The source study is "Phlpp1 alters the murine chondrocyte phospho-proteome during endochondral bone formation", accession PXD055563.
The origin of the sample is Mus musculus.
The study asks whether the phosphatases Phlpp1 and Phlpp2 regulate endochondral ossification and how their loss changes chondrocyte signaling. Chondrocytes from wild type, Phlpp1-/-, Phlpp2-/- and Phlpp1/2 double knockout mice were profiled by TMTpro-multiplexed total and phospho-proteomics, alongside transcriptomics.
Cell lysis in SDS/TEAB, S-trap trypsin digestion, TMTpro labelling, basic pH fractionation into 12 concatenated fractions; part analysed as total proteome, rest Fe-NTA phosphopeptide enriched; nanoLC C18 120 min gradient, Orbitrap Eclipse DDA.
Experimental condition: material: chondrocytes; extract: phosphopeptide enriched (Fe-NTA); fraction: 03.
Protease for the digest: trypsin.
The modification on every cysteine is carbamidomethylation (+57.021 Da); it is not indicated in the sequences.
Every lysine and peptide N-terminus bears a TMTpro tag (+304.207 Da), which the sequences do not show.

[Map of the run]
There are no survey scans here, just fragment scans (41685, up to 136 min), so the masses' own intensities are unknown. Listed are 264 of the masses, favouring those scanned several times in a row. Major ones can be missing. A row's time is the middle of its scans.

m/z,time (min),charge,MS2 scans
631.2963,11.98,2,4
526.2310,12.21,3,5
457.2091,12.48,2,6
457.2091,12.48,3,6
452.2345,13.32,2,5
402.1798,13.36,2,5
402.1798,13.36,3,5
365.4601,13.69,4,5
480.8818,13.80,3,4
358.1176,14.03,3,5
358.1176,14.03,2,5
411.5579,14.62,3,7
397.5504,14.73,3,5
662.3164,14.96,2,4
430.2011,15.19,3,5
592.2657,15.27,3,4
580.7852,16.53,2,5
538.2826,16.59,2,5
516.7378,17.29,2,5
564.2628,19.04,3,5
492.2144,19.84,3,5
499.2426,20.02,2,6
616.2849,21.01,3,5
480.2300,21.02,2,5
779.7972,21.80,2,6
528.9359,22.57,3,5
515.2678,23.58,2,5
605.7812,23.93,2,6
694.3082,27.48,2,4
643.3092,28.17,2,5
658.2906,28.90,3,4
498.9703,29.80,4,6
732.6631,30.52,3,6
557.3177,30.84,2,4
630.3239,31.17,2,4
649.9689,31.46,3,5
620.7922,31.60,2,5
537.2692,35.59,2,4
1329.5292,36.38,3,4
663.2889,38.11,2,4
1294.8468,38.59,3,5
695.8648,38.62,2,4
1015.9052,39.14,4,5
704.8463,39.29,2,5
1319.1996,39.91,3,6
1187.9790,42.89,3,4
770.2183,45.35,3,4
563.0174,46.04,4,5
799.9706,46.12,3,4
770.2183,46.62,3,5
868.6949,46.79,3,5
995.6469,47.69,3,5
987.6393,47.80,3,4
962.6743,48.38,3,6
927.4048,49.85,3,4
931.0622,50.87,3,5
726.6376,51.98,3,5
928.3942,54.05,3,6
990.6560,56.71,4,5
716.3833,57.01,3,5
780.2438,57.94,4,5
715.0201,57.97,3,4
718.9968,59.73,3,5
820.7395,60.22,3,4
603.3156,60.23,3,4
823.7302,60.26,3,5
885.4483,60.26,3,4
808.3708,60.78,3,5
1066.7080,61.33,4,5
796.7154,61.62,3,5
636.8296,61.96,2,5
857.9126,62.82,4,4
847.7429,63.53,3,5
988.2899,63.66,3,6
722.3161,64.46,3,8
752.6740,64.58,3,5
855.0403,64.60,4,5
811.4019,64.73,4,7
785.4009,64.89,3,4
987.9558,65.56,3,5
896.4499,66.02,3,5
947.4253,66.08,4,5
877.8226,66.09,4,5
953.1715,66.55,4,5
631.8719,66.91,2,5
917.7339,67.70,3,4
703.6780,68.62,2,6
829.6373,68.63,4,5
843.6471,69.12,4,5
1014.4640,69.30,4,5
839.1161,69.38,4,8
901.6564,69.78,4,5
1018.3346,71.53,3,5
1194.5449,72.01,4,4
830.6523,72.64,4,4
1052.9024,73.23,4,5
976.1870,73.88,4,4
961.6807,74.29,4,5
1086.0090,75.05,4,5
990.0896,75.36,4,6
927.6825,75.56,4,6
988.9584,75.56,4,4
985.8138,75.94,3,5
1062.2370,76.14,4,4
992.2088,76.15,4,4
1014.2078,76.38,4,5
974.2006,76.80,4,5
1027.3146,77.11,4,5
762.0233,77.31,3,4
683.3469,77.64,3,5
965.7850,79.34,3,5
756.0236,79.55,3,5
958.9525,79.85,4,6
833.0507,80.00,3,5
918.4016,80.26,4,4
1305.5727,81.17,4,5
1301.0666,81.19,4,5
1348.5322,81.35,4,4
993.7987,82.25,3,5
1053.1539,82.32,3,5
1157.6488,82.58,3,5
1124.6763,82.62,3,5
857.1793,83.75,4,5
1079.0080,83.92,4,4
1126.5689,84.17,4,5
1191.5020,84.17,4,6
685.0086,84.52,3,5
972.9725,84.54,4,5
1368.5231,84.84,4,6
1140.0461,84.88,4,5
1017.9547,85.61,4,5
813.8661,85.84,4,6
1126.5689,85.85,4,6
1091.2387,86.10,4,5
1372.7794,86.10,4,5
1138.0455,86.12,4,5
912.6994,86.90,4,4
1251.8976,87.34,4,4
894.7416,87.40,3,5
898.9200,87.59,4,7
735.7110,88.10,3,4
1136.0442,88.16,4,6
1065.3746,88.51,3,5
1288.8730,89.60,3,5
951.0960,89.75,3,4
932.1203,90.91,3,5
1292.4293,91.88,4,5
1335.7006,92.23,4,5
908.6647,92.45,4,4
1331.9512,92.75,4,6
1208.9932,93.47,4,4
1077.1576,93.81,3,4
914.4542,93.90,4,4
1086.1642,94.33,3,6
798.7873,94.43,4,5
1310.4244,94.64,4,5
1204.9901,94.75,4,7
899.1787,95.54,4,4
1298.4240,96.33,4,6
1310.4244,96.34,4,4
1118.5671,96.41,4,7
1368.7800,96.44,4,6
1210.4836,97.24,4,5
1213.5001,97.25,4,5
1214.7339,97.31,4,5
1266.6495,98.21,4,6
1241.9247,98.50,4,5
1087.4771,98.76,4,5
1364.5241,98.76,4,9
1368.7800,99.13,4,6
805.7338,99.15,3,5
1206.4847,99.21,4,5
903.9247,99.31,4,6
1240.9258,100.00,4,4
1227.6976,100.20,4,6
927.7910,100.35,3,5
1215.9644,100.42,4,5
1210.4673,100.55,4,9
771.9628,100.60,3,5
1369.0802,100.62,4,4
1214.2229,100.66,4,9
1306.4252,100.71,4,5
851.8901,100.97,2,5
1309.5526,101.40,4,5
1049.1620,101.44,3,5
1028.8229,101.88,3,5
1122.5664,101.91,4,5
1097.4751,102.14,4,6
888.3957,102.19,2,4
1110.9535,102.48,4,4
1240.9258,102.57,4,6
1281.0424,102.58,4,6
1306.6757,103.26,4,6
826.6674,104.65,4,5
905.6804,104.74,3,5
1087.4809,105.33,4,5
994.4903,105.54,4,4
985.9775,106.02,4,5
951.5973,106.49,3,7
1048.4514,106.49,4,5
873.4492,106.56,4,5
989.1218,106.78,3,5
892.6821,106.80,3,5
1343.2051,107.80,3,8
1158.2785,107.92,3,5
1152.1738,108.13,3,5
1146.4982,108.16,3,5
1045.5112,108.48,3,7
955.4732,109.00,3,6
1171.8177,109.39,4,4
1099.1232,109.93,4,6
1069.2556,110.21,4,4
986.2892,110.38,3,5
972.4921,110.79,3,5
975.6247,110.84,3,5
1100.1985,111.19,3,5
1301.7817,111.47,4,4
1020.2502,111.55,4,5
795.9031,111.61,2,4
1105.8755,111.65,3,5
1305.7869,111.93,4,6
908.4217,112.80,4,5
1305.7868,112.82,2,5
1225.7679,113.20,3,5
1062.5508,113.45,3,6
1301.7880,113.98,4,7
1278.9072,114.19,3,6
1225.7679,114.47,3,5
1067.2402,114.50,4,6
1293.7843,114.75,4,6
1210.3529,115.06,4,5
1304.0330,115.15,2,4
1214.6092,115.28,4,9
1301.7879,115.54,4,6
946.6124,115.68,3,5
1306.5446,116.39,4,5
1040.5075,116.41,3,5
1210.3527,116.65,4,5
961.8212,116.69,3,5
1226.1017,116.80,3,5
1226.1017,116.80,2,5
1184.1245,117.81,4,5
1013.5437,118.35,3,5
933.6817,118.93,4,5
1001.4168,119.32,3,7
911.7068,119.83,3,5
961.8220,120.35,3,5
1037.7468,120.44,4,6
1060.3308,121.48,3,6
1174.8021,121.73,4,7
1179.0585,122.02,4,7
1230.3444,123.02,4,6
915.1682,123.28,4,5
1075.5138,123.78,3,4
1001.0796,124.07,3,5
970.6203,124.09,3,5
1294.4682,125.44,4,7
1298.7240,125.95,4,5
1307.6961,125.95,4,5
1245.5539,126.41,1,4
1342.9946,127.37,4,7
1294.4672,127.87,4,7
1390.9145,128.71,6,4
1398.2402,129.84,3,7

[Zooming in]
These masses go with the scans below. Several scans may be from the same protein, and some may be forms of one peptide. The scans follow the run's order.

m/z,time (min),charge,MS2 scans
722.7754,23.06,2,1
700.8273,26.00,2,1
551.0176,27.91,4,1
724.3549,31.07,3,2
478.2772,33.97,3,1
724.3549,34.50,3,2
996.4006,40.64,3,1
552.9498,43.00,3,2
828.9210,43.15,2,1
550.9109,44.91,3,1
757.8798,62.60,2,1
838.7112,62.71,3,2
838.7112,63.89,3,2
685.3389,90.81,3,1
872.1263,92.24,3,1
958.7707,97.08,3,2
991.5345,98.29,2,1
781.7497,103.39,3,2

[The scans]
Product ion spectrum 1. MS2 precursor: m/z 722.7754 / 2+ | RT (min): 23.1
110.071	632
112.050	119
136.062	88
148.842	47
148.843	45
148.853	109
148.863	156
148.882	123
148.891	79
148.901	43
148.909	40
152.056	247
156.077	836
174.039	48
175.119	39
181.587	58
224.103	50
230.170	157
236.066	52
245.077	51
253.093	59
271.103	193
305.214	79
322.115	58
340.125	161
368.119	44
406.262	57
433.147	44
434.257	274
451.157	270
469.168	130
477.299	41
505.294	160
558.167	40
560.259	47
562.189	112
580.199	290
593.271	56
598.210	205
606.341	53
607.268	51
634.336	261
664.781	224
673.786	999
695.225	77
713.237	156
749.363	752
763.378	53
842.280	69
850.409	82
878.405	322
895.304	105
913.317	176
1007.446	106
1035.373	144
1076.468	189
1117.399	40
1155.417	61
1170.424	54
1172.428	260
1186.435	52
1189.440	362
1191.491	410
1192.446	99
Labelled peaks:
ion	m/z
precursor-98^2+	673.786
y_1	156.077
b_4	749.363
immonium H	110.071
b_8-98	1191.491
b_5	878.405
b_1	434.257
b_3	634.336
y_5-98	598.210
y_2	271.103
b_7-98	1076.468
y_8-98	913.317
y_3-98	340.125
b_2	505.294
y_6-98	713.237
y_4-98	469.168
b_6	1007.446
a_5	850.409
whole tag	305.214
y_7-98	842.280
y_2-18	253.093
a_1	406.262
a_3	606.341
int(ED)	245.077
a_2	477.299
Sequence: EAEDEES(ph)DH 0.99

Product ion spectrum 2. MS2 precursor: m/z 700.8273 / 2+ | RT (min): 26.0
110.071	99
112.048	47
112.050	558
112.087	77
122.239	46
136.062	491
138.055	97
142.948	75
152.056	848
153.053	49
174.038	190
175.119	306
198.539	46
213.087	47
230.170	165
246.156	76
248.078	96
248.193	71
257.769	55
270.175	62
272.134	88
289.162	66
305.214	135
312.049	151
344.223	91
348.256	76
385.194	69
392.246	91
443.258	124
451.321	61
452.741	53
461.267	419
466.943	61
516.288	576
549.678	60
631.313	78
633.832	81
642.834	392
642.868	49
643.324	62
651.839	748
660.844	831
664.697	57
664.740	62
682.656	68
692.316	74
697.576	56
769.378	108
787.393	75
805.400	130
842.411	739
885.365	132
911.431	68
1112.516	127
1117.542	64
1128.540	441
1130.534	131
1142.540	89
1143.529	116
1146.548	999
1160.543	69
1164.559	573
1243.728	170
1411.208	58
Labelled peaks:
ion	m/z
precursor-98^2+	651.839
y_7	842.411
y_4	516.288
b_2-98	461.267
y_1	175.119
whole tag	305.214
b_5	885.365
b_1	392.246
y_2-17	272.134
y_5	631.313
immonium R-17	112.087
b_5-98	787.393
precursor-17^2+	692.316
y_8-98	911.431
y_2	289.162
Sequence: SS(ph)PNDVQNR 0.99

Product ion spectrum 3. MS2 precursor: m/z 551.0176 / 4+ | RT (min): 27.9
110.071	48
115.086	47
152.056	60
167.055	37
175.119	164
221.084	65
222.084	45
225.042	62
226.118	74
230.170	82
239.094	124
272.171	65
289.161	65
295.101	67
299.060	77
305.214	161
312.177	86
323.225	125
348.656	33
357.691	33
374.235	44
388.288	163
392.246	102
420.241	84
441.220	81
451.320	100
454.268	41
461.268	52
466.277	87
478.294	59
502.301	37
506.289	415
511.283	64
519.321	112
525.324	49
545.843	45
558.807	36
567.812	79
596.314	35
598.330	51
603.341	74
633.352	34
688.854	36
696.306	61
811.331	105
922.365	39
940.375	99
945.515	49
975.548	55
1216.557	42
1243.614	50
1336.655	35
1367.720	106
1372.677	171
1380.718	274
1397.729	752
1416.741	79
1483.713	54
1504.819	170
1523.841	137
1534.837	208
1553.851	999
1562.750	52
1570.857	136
Labelled peaks:
ion	m/z
b_2	506.289
y_9-98	1372.677
y_1	175.119
whole tag	305.214
y_7-98	811.331
b_1	392.246
y_8-98	940.375
y_2	312.177
y_3	441.220
b_3	603.341
y_6-98	696.306
a_2	478.294
immonium H	110.071
y_6-98^2+	348.656
Sequence: SNPQKEDS(ph)ADEHR 0.99

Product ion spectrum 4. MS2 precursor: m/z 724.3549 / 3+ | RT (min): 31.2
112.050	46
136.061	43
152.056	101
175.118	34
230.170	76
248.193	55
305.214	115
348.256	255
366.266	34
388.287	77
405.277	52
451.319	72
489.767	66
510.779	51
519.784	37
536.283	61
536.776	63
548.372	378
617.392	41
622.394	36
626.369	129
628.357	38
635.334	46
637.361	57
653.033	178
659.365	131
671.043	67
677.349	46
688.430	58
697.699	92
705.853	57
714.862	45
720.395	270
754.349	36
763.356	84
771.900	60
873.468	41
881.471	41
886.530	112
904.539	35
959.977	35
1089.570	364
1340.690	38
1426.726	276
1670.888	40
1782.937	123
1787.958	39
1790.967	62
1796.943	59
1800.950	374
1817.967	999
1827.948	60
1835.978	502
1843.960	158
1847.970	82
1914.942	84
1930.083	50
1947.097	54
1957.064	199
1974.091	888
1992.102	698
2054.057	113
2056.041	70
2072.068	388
Labelled peaks:
ion	m/z
y_2	548.372
b_8-98	1089.570
b_4	720.395
whole tag	305.214
y_6-98	886.530
b_12-98^2+	763.356
y_1	451.319
y_4-98	688.430
b_7^2+	510.779
y_10-98^2+	677.349
y_3-98	617.392
Sequence: RGSDGSRS(ph)PTAS(ph)PK 0.95

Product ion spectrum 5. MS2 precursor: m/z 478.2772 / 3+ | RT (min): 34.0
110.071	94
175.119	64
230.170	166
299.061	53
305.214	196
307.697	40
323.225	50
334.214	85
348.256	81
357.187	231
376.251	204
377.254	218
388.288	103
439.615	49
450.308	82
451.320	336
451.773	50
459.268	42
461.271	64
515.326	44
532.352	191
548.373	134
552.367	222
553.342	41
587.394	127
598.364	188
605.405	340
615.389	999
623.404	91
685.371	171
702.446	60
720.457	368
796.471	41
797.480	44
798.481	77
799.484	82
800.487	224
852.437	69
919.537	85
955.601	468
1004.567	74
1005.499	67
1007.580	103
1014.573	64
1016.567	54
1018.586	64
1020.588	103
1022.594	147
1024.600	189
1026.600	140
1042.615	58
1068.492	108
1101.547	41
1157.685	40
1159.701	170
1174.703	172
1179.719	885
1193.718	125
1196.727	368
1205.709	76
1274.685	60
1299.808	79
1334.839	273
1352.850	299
Labelled peaks:
ion	m/z
b_3-98	615.389
y_4	720.457
y_1	451.320
b_3^2+	357.187
y_2	552.367
b_1	376.251
whole tag	305.214
b_2	532.352
a_3	685.371
y_3	623.404
a_1	348.256
y_4-18	702.446
b_2-17	515.326
Sequence: ART(ph)PATK 0.99

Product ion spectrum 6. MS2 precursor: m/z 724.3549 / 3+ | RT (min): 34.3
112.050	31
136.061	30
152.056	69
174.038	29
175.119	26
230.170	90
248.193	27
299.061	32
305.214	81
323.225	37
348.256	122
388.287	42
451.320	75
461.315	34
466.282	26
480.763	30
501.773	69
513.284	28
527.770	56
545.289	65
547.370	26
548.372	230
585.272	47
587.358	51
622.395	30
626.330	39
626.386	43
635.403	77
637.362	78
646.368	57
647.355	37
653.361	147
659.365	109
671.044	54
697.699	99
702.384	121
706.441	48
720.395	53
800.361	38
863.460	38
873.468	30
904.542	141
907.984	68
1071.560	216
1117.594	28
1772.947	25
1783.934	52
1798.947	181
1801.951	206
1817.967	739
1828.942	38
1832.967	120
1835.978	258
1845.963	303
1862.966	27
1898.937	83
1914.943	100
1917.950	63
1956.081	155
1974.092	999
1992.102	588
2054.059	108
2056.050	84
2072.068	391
Labelled peaks:
ion	m/z
y_2	548.372
y_6	904.542
b_4-98	702.384
whole tag	305.214
y_10-98^2+	637.362
y_3	635.403
y_1	451.320
b_7-98^2+	501.773
b_3-98	587.358
y_4	706.441
b_8-98^2+	585.272
b_4	800.361
b_1	461.315
Sequence: RGS(ph)DGSRS(ph)PTASPK 0.90

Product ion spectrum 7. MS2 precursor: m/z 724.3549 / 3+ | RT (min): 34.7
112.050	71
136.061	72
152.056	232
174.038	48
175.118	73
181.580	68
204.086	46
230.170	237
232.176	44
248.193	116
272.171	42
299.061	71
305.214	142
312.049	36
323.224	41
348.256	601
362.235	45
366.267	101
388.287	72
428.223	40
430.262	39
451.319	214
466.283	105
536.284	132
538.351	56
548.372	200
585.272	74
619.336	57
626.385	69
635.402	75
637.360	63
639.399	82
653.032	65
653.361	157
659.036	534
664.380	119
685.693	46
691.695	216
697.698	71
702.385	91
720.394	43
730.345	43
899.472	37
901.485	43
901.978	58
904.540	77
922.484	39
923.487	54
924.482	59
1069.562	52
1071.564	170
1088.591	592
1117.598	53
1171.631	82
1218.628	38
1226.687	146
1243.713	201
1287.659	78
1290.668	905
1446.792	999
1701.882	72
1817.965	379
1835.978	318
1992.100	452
Labelled peaks:
ion	m/z
precursor-98^3+	691.695
y_1	451.319
y_2	548.372
whole tag	305.214
b_4-18	702.385
y_6	904.540
y_3	635.402
b_8-98^2+	585.272
b_4	720.394
Sequence: RGSDGS(ph)RS(ph)PTASPK 0.45; or RGS(ph)DGSRS(ph)PTASPK 0.35; or RGS(ph)DGS(ph)RSPTASPK 0.10
The peaks do not settle the modification site.

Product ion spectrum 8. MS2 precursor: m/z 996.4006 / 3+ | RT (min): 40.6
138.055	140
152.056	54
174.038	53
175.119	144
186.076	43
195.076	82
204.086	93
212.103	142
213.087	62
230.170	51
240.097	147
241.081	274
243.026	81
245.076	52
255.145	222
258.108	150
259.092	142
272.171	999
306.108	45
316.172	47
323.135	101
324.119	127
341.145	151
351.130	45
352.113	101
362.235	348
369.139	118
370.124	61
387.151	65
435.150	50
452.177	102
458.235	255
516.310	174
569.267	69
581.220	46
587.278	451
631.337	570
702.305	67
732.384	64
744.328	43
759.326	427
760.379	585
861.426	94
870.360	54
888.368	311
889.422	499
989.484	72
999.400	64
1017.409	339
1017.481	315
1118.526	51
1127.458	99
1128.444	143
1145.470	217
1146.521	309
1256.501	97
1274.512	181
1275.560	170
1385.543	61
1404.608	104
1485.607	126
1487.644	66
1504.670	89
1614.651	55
Labelled peaks:
ion	m/z
y_2	272.171
b_5	760.379
b_4	631.337
b_6	889.422
y_5	587.278
y_7	759.326
b_1	362.235
y_9	1017.409
b_7	1017.481
y_8	888.368
b_8	1146.521
int(EE-18)	241.081
y_4	458.235
y_2-17	255.145
y_10	1145.470
y_11	1274.512
b_3	516.310
b_9	1275.560
int(EQ)	258.108
int(EQ-18)	240.097
y_1	175.119
y_10-17	1128.444
int(EE)	259.092
y_13-98	1485.607
int(EEQ-18)	369.139
b_10	1404.608
y_10-18	1127.458
y_11-18	1256.501
a_6	861.426
a_7	989.484
y_5-18	569.267
y_6	702.305
b_11-98	1487.644
int(EEQ)	387.151
y_9-18	999.400
a_5	732.384
y_12-17	1385.543
y_14-98	1614.651
y_8-18	870.360
int(DE)	245.076
a_8	1118.526
Sequence: GPGDEEQEEET(ph)QEQEEGDEGEPR 0.99

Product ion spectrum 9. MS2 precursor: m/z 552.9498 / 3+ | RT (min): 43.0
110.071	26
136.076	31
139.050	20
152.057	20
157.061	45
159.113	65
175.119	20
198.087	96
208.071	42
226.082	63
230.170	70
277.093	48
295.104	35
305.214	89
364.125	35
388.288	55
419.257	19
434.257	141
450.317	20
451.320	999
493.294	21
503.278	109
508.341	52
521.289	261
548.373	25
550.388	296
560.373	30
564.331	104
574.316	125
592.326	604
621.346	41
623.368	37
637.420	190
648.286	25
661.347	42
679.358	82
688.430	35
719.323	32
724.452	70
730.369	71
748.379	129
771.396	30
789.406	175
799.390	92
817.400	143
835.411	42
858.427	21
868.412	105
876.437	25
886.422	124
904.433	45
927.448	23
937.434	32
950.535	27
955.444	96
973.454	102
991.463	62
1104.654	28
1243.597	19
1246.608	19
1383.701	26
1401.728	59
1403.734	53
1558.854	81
Labelled peaks:
ion	m/z
y_1	451.320
b_3	592.326
y_2	550.388
b_2	521.289
y_3	637.420
b_1	434.257
b_5-98	748.379
b_3-18	574.316
b_2-18	503.278
a_3	564.331
whole tag	305.214
b_4	679.358
y_4	724.452
b_6-98	835.411
b_4-18	661.347
a_2	493.294
Sequence: ESASS(ph)SSSVK 0.60; or ESASSS(ph)SSVK 0.35
The peaks do not settle the modification site.

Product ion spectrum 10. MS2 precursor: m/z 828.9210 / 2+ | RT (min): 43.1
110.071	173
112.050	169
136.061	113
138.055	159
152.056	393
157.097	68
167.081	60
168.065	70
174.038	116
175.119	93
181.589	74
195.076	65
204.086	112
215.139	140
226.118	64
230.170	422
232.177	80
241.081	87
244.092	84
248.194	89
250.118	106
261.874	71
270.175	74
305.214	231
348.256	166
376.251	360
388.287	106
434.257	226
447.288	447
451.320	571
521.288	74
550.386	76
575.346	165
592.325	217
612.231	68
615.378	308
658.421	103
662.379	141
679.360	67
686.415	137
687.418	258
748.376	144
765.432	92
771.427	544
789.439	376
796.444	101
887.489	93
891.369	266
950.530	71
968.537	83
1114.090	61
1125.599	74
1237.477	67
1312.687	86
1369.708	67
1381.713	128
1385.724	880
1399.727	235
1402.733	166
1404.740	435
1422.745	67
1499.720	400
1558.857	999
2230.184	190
Labelled peaks:
ion	m/z
y_1	451.320
whole tag	305.214
b_1	434.257
b_3	592.325
b_5-98	748.376
y_2	550.386
y_9-98	1125.599
b_2	521.288
b_4	679.360
Sequence: ESASS(ph)SSSVK 0.35; or ESASSSS(ph)SVK 0.25; or ESASSS(ph)SSVK 0.10; or ESASSSSS(ph)VK 0.10
The peaks do not settle the modification site.

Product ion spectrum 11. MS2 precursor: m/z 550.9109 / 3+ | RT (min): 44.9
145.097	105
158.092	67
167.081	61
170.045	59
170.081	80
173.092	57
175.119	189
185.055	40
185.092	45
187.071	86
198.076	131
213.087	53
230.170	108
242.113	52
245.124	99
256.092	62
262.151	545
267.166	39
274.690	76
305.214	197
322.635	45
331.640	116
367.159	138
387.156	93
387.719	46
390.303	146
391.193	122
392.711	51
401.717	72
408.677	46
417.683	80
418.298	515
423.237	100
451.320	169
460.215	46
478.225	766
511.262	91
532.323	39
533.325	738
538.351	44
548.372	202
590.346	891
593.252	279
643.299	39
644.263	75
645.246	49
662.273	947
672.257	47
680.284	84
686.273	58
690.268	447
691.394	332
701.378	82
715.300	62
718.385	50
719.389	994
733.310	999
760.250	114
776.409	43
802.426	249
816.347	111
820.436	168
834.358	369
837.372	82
Labelled peaks:
ion	m/z
y_7-98	733.310
b_4	719.389
y_6-98	662.273
b_3	590.346
y_4	478.225
b_2	533.325
y_2	262.151
b_1	418.298
y_8-98	834.358
a_4	691.394
y_5	593.252
b_5-18	802.426
whole tag	305.214
y_1	175.119
b_5	820.436
a_1	390.303
y_7-98^2+	367.159
y_3	391.193
y_6-98^2+	331.640
y_6	760.250
int(TA-28)	145.097
y_2-17	245.124
int(GE)	187.071
b_4-18	701.378
y_8-98^2+	417.683
y_1-17	158.092
int(TA)	173.092
y_4-18	460.215
Sequence: LDGETAS(ph)DSESR 0.99

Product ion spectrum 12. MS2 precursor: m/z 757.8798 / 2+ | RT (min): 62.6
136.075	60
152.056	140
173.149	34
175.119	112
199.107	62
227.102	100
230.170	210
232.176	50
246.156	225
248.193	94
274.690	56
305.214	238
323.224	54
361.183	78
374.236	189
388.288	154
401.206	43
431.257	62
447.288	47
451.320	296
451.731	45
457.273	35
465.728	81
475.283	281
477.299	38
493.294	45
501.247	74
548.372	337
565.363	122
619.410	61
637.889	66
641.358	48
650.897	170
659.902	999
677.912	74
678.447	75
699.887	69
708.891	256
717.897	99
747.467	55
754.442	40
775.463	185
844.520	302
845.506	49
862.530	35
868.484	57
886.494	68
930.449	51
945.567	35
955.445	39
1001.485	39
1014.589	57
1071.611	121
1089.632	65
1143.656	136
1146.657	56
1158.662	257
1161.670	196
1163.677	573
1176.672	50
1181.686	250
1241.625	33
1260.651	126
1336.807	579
Labelled peaks:
ion	m/z
y_5-98	844.520
y_1	451.320
b_2-98	475.283
precursor-98^2+	708.891
whole tag	305.214
y_4-98^2+	374.236
y_2	565.363
y_3	678.447
y_4-98	747.467
y_6-98	945.567
Sequence: S(ph)TPS(ph)LNK 0.95

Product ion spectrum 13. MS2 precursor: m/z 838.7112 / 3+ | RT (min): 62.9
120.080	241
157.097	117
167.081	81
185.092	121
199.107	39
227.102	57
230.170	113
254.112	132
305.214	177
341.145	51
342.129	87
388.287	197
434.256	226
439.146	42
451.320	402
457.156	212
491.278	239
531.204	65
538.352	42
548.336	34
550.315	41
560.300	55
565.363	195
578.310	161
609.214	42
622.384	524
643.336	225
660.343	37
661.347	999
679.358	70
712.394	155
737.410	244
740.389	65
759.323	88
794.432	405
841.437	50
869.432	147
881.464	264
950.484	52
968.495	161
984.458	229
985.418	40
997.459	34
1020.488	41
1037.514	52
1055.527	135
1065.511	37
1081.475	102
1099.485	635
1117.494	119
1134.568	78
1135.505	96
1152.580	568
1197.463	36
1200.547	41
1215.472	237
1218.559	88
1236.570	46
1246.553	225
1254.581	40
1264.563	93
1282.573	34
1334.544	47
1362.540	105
Labelled peaks:
ion	m/z
b_4-18	661.347
y_3	622.384
y_5	794.432
y_1	451.320
y_6	881.464
y_4	737.410
immonium F	120.080
b_2	491.278
b_1	434.256
int(PEDD)	457.156
y_2	565.363
whole tag	305.214
b_3	578.310
int(PS)	185.092
b_8-18	1117.494
int(PS-28)	157.097
b_8	1135.505
b_9-18	1264.563
int(PED)	342.129
int(PS-18)	167.081
y_9-98	1134.568
b_4	679.358
int(PE)	227.102
b_3-18	560.300
y_7-98	950.484
y_8-98	1037.514
a_3	550.315
b_7	1020.488
a_9	1254.581
int(TP)	199.107
y_2-17	548.336
b_9	1282.573
Sequence: EGSTPEDDFPSS(ph)SGN(deam)GNK 0.90

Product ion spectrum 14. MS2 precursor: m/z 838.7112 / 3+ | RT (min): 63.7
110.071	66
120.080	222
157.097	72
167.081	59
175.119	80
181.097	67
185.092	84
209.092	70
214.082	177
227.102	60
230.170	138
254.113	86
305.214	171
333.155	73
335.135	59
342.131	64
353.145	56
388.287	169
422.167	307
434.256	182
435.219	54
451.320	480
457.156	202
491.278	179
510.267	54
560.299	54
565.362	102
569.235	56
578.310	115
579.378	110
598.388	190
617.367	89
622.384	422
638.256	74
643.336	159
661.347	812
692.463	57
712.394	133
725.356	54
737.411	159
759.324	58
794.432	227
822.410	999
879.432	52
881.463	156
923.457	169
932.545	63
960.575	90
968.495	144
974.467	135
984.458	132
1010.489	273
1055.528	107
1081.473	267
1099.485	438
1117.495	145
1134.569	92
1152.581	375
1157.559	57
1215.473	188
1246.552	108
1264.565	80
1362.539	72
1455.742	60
Same precursor as scan 13. A modification may sit on another residue here, which would move the fragments between the two sites. Shared peaks include that scan's b_2, b_3, y_1, y_2, y_3, y_4, y_5 and y_6.
Labelled peaks:
ion	m/z
b_4-98	661.347
y_1	451.320
y_3	622.384
y_9	1152.581
y_5	794.432
immonium F	120.080
int(PEDD)	457.156
b_8	1215.473
b_1	434.256
b_2	491.278
whole tag	305.214
y_4	737.411
y_6	881.463
b_8-98	1117.495
y_7	968.495
b_3	578.310
y_8	1055.528
y_2	565.362
y_9-18	1134.569
int(PS)	185.092
b_9-98	1264.565
int(PS-28)	157.097
b_9	1362.539
int(PE-18)	209.092
int(PED)	342.131
int(PE)	227.102
int(PS-18)	167.081
b_4	759.324
b_3-18	560.299
Sequence: EGST(ph)PEDDFPSSSGN(deam)GNK 0.90

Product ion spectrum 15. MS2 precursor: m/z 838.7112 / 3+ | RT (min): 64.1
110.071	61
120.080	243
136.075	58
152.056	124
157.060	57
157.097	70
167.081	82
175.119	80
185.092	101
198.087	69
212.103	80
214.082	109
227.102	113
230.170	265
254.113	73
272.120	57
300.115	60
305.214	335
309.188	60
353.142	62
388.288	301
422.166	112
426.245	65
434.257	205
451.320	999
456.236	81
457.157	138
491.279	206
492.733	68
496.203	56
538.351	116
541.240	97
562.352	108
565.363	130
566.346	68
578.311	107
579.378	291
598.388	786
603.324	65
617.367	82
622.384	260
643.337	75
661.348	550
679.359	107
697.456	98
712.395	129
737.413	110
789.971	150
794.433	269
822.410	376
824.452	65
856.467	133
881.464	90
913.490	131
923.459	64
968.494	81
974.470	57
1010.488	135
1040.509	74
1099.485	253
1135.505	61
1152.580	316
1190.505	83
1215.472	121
The same precursor as scan 13. A modification may sit on another residue here, which would move the fragments between the two sites. Recurring here: scan 13's b_4, b_8, y_1, y_2, y_3, y_4, y_5 and y_6.
Labelled peaks:
ion	m/z
y_1	451.320
b_4-18	661.348
whole tag	305.214
y_5	794.433
y_3	622.384
immonium F	120.080
b_2	491.279
b_1	434.257
int(PEDD)	457.157
y_2	565.363
y_4	737.413
b_3	578.311
b_4	679.359
y_6	881.464
y_7	968.494
b_8	1135.505
Sequence: EGSTPEDDFPS(ph)SSGN(deam)GNK 0.75

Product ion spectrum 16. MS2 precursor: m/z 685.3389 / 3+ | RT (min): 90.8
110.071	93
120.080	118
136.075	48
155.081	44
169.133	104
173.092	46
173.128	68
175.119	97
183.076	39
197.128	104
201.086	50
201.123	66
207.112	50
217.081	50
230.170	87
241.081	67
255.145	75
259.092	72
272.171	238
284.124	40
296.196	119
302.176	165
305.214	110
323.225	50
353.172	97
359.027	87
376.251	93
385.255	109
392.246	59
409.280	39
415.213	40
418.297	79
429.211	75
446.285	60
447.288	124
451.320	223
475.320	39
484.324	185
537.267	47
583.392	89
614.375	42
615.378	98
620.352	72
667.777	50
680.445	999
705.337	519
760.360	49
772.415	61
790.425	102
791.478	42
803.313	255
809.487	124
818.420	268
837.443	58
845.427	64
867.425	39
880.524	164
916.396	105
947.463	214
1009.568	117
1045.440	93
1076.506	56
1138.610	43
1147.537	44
Labelled peaks:
ion	m/z
y_6	680.445
b_4-98	705.337
b_5-98	818.420
b_4	803.313
y_2	272.171
b_6-98	947.463
y_4	484.324
y_8	880.524
y_7	809.487
int(PVV)	296.196
y_9	1009.568
whole tag	305.214
y_3	385.255
b_5	916.396
int(PV)	197.128
int(PV-28)	169.133
y_1	175.119
b_6	1045.440
y_5	583.392
y_2-17	255.145
int(EE)	259.092
int(EE-18)	241.081
b_1	392.246
b_7-98	1076.506
int(EA)	201.086
int(EA-28)	173.092
b_8-98	1147.537
y_10	1138.610
y_7-18	791.478
int(PVVI)	409.280
int(EA-18)	183.076
Sequence: SES(ph)DLEEAEPVVIPR 0.95

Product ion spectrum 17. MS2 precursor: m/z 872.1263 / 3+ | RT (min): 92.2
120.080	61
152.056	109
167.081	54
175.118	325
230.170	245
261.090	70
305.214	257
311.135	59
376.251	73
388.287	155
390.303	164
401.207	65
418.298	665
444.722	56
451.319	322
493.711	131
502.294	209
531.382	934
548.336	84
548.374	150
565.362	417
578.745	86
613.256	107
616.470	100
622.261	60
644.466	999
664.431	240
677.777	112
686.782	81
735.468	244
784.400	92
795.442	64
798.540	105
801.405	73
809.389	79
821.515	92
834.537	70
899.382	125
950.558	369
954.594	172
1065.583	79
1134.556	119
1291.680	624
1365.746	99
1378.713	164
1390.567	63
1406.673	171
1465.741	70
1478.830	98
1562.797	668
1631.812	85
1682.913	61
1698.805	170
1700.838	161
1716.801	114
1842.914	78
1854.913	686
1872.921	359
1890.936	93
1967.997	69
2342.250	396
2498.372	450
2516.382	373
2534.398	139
Labelled peaks:
ion	m/z
b_3	644.466
b_2	531.382
y_11	1562.797
b_1	418.298
y_8	1291.680
y_5	950.558
y_15-98	1872.921
y_1	175.118
whole tag	305.214
b_7-98	954.594
y_9	1378.713
a_1	390.303
b_5	798.540
a_3	616.470
y_4	821.515
y_12-98	1631.812
int(KD)	548.336
y_6	1065.583
y_10	1465.741
Sequence: LLLPGSS(ph)PSSPEDEVKDR 0.80; or LLLPGS(ph)SPSSPEDEVKDR 0.15
The peaks do not settle the modification site.

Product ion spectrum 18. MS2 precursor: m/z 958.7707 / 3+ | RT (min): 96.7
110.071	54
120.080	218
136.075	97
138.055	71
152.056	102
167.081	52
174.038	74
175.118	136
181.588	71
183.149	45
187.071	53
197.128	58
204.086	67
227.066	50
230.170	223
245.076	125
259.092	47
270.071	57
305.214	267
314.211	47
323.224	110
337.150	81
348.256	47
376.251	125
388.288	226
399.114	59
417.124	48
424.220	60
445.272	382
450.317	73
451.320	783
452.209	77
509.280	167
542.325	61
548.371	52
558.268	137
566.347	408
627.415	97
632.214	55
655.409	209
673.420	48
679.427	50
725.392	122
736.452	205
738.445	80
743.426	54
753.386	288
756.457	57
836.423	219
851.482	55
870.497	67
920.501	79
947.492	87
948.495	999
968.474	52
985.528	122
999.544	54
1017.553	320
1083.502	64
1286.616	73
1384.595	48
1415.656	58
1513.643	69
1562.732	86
Labelled peaks:
ion	m/z
y_1	451.320
y_2	566.347
b_2-98	445.272
y_7-98	1017.553
b_4	753.386
whole tag	305.214
b_5-18	836.423
immonium F	120.080
b_4-98	655.409
y_4	736.452
y_7-98^2+	509.280
y_7^2+	558.268
b_1	376.251
int(ED)	245.076
a_4	725.392
b_7-98	985.528
b_12-98	1562.732
y_6-98	920.501
b_10-98	1286.616
b_11	1513.643
b_6-98	870.497
b_7	1083.502
b_3-98	542.325
int(VP)	197.128
b_11-98	1415.656
b_5-98	756.457
y_5	851.482
int(GE)	187.071
b_6	968.474
int(ED-18)	227.066
y_3	679.427
int(DGED)	417.124
b_10	1384.595
a_1	348.256
Sequence: AS(ph)PITNDGEDEFVPS(ph)DGLDK 0.99

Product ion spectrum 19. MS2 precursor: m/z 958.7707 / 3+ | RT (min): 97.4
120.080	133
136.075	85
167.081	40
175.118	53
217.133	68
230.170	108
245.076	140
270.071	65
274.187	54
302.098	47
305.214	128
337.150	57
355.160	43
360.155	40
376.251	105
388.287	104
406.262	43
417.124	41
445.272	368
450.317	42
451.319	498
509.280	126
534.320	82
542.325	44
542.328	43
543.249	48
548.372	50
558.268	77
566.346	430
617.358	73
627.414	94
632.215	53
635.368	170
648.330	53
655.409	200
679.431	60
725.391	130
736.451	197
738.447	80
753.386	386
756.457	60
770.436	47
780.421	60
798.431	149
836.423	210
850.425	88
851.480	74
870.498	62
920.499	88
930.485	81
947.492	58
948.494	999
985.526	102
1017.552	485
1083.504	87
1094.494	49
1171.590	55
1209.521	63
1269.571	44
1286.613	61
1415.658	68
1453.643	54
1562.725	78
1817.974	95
Same precursor as scan 18. Recurring here: that scan's b_4, b_7, y_1, y_2, y_3, y_4, y_5 and y_7^2+.
Labelled peaks:
ion	m/z
y_1	451.319
y_7-98	1017.552
y_2	566.346
b_4	753.386
b_2-98	445.272
b_5-18	836.423
b_4-98	655.409
y_4	736.451
int(ED)	245.076
immonium F	120.080
a_4	725.391
whole tag	305.214
y_7-98^2+	509.280
b_1	376.251
b_7-98	985.526
y_6-98	920.499
b_7	1083.504
b_12-98	1562.725
y_7^2+	558.268
y_5	851.480
b_11-98	1415.658
b_6-98	870.498
b_10-98	1286.613
y_3	679.431
b_5-98	756.457
b_9-98	1171.590
b_2	543.249
int(DGE)	302.098
b_3-98	542.325
b_9	1269.571
int(DGED)	417.124
Sequence: AS(ph)PITNDGEDEFVPS(ph)DGLDK 0.99

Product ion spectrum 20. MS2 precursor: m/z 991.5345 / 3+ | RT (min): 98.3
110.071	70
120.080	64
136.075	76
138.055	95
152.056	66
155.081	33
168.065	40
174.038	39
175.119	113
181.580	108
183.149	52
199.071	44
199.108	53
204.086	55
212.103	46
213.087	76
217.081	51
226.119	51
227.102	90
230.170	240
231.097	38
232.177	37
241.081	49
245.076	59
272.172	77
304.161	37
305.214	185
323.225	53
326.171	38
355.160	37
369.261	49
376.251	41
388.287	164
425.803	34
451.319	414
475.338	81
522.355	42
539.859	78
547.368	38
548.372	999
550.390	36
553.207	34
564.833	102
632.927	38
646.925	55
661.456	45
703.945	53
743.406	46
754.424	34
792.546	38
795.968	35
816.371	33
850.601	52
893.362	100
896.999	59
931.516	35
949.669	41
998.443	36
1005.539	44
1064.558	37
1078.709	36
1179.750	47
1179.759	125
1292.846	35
Labelled peaks:
ion	m/z
y_2	548.372
y_1	451.319
whole tag	305.214
b_5	1179.759
b_3^2+	475.338
b_4^2+	539.859
int(ET-18)	213.087
immonium F	120.080
b_11-98^2+	896.999
b_6^2+	646.925
b_7^2+	703.945
b_2	850.601
int(SE)	217.081
b_1^2+	369.261
y_3	661.456
int(SE-18)	199.071
b_3	949.669
int(ET)	231.097
b_4	1078.709
b_9-98^2+	795.968
b_6	1292.846
b_2^2+	425.803
Sequence: KIVETINS(ph)DSDSEFGIPK with an M+1 precursor 0.80; or KIVETINSDS(ph)DSEFGIPK with an M+1 precursor 0.15
The peaks do not settle the modification site.

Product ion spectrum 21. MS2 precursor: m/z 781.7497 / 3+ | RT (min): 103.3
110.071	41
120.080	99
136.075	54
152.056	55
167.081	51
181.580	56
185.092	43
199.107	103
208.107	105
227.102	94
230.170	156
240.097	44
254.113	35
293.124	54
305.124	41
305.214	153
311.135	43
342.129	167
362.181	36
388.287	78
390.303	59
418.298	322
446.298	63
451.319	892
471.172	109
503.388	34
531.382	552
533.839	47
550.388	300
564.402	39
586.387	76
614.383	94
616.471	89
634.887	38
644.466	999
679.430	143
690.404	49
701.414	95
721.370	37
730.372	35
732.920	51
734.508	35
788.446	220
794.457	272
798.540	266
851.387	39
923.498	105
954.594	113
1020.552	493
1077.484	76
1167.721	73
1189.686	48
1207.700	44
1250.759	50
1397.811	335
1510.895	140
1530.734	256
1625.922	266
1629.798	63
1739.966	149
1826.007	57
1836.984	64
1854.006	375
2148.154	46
Labelled peaks:
ion	m/z
b_3	644.466
y_1	451.319
b_2	531.382
y_6	1020.552
b_1	418.298
y_2	550.388
y_4	794.457
b_5	798.540
int(PED)	342.129
whole tag	305.214
y_3	679.430
b_7-98	954.594
int(PEDE)	471.172
y_5	923.498
int(PE-28)	199.107
int(PE)	227.102
a_3	616.471
a_1	390.303
int(PS-18)	167.081
int(PS)	185.092
a_2	503.388
Sequence: LLLPGSS(ph)PSSPEDEVK 0.70; or LLLPGS(ph)SPSSPEDEVK 0.15; or LLLPGSSPSS(ph)PEDEVK 0.10
The peaks do not settle the modification site.

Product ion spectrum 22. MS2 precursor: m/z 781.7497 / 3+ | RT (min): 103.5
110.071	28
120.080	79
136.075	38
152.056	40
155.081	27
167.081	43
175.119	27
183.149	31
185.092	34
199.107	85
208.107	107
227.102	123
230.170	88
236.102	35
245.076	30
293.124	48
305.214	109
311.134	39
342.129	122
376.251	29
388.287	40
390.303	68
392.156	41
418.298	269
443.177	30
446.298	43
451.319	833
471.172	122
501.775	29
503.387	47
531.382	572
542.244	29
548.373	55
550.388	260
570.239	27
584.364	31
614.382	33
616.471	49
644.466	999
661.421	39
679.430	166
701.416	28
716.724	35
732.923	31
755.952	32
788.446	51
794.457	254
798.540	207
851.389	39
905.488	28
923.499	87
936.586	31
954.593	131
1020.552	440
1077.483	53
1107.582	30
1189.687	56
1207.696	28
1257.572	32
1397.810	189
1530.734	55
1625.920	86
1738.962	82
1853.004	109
Labelled peaks:
ion	m/z
b_3	644.466
y_1	451.319
b_2	531.382
y_6	1020.552
b_1	418.298
y_2	550.388
y_4	794.457
b_5	798.540
y_3	679.430
b_7-98	954.593
int(PE)	227.102
int(PED)	342.129
int(PEDE)	471.172
whole tag	305.214
y_5	923.499
int(PE-28)	199.107
a_1	390.303
a_3	616.471
a_2	503.387
int(PS-18)	167.081
y_3-18	661.421
int(PS)	185.092
y_7	1107.582
int(ED)	245.076
y_6-18^2+	501.775
y_5-18	905.488
int(PEDEV)	570.239
int(PG)	155.081
Sequence: LLLPGSS(ph)PSSPEDEVK 0.80; or LLLPGS(ph)SPSSPEDEVK 0.15
The peaks do not settle the modification site.

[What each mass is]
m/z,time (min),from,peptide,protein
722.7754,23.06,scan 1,EAEDEES(ph)DH,Eif4g1
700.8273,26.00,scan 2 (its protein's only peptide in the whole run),SS(ph)PNDVQNR,Simc1 (rests on one peptide)
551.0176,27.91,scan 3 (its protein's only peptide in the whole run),SNPQKEDS(ph)ADEHR,Zscan21 (rests on one peptide)
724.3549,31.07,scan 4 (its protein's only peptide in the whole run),RGSDGSRS(ph)PTAS(ph)PK,Pdzrn3 (rests on one peptide)
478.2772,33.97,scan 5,ART(ph)PATK,Eif4g1
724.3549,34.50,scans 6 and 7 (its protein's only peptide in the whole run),RGS(ph)DGSRS(ph)PTASPK,Pdzrn3 (rests on one peptide)
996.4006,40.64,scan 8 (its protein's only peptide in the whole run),GPGDEEQEEET(ph)QEQEEGDEGEPR,Rnf167 (rests on one peptide)
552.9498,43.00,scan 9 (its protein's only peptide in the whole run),ESASS(ph)SSSVK (site uncertain),Dmap1 (rests on one peptide)
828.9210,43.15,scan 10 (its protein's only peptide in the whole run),ESASS(ph)SSSVK (site uncertain),Dmap1 (rests on one peptide)
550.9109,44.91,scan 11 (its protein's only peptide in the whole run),LDGETAS(ph)DSESR,Cds2 (rests on one peptide)
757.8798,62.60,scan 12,S(ph)TPS(ph)LNK,Fry
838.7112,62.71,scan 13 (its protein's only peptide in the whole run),EGSTPEDDFPSS(ph)SGN(deam)GNK,Wtap (rests on one peptide)
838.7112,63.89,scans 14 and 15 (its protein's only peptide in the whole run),EGST(ph)PEDDFPSSSGN(deam)GNK,Wtap (rests on one peptide)
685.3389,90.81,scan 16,SES(ph)DLEEAEPVVIPR,Top2b
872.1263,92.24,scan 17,LLLPGSS(ph)PSSPEDEVKDR (site uncertain),Fry
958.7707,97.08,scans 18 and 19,AS(ph)PITNDGEDEFVPS(ph)DGLDK,Top2b
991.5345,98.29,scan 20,KIVETINS(ph)DSDSEFGIPK with an M+1 precursor (site uncertain),Top2b
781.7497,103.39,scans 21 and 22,LLLPGSS(ph)PSSPEDEVK (site uncertain),Fry

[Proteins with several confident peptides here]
- Scans 1 and 5: 2 peptides of Eukaryotic translation initiation factor 4 gamma 1 (Eif4g1, Q6NZJ6). These scans cover residues 1179-1185 and 1591-1599 of its 1600 residues.
- Scans 12, 17, 21 and 22: 3 peptides of Protein furry homolog (Fry, E9Q8I9). These scans cover residues 1374-1391 and 2515-2521 of its 3020 residues.
- Scans 16, 18, 19 and 20: 3 peptides of DNA topoisomerase 2-beta (Top2b, Q64511). These scans cover residues 1330-1344, 1386-1405 and 1502-1519 of its 1612 residues.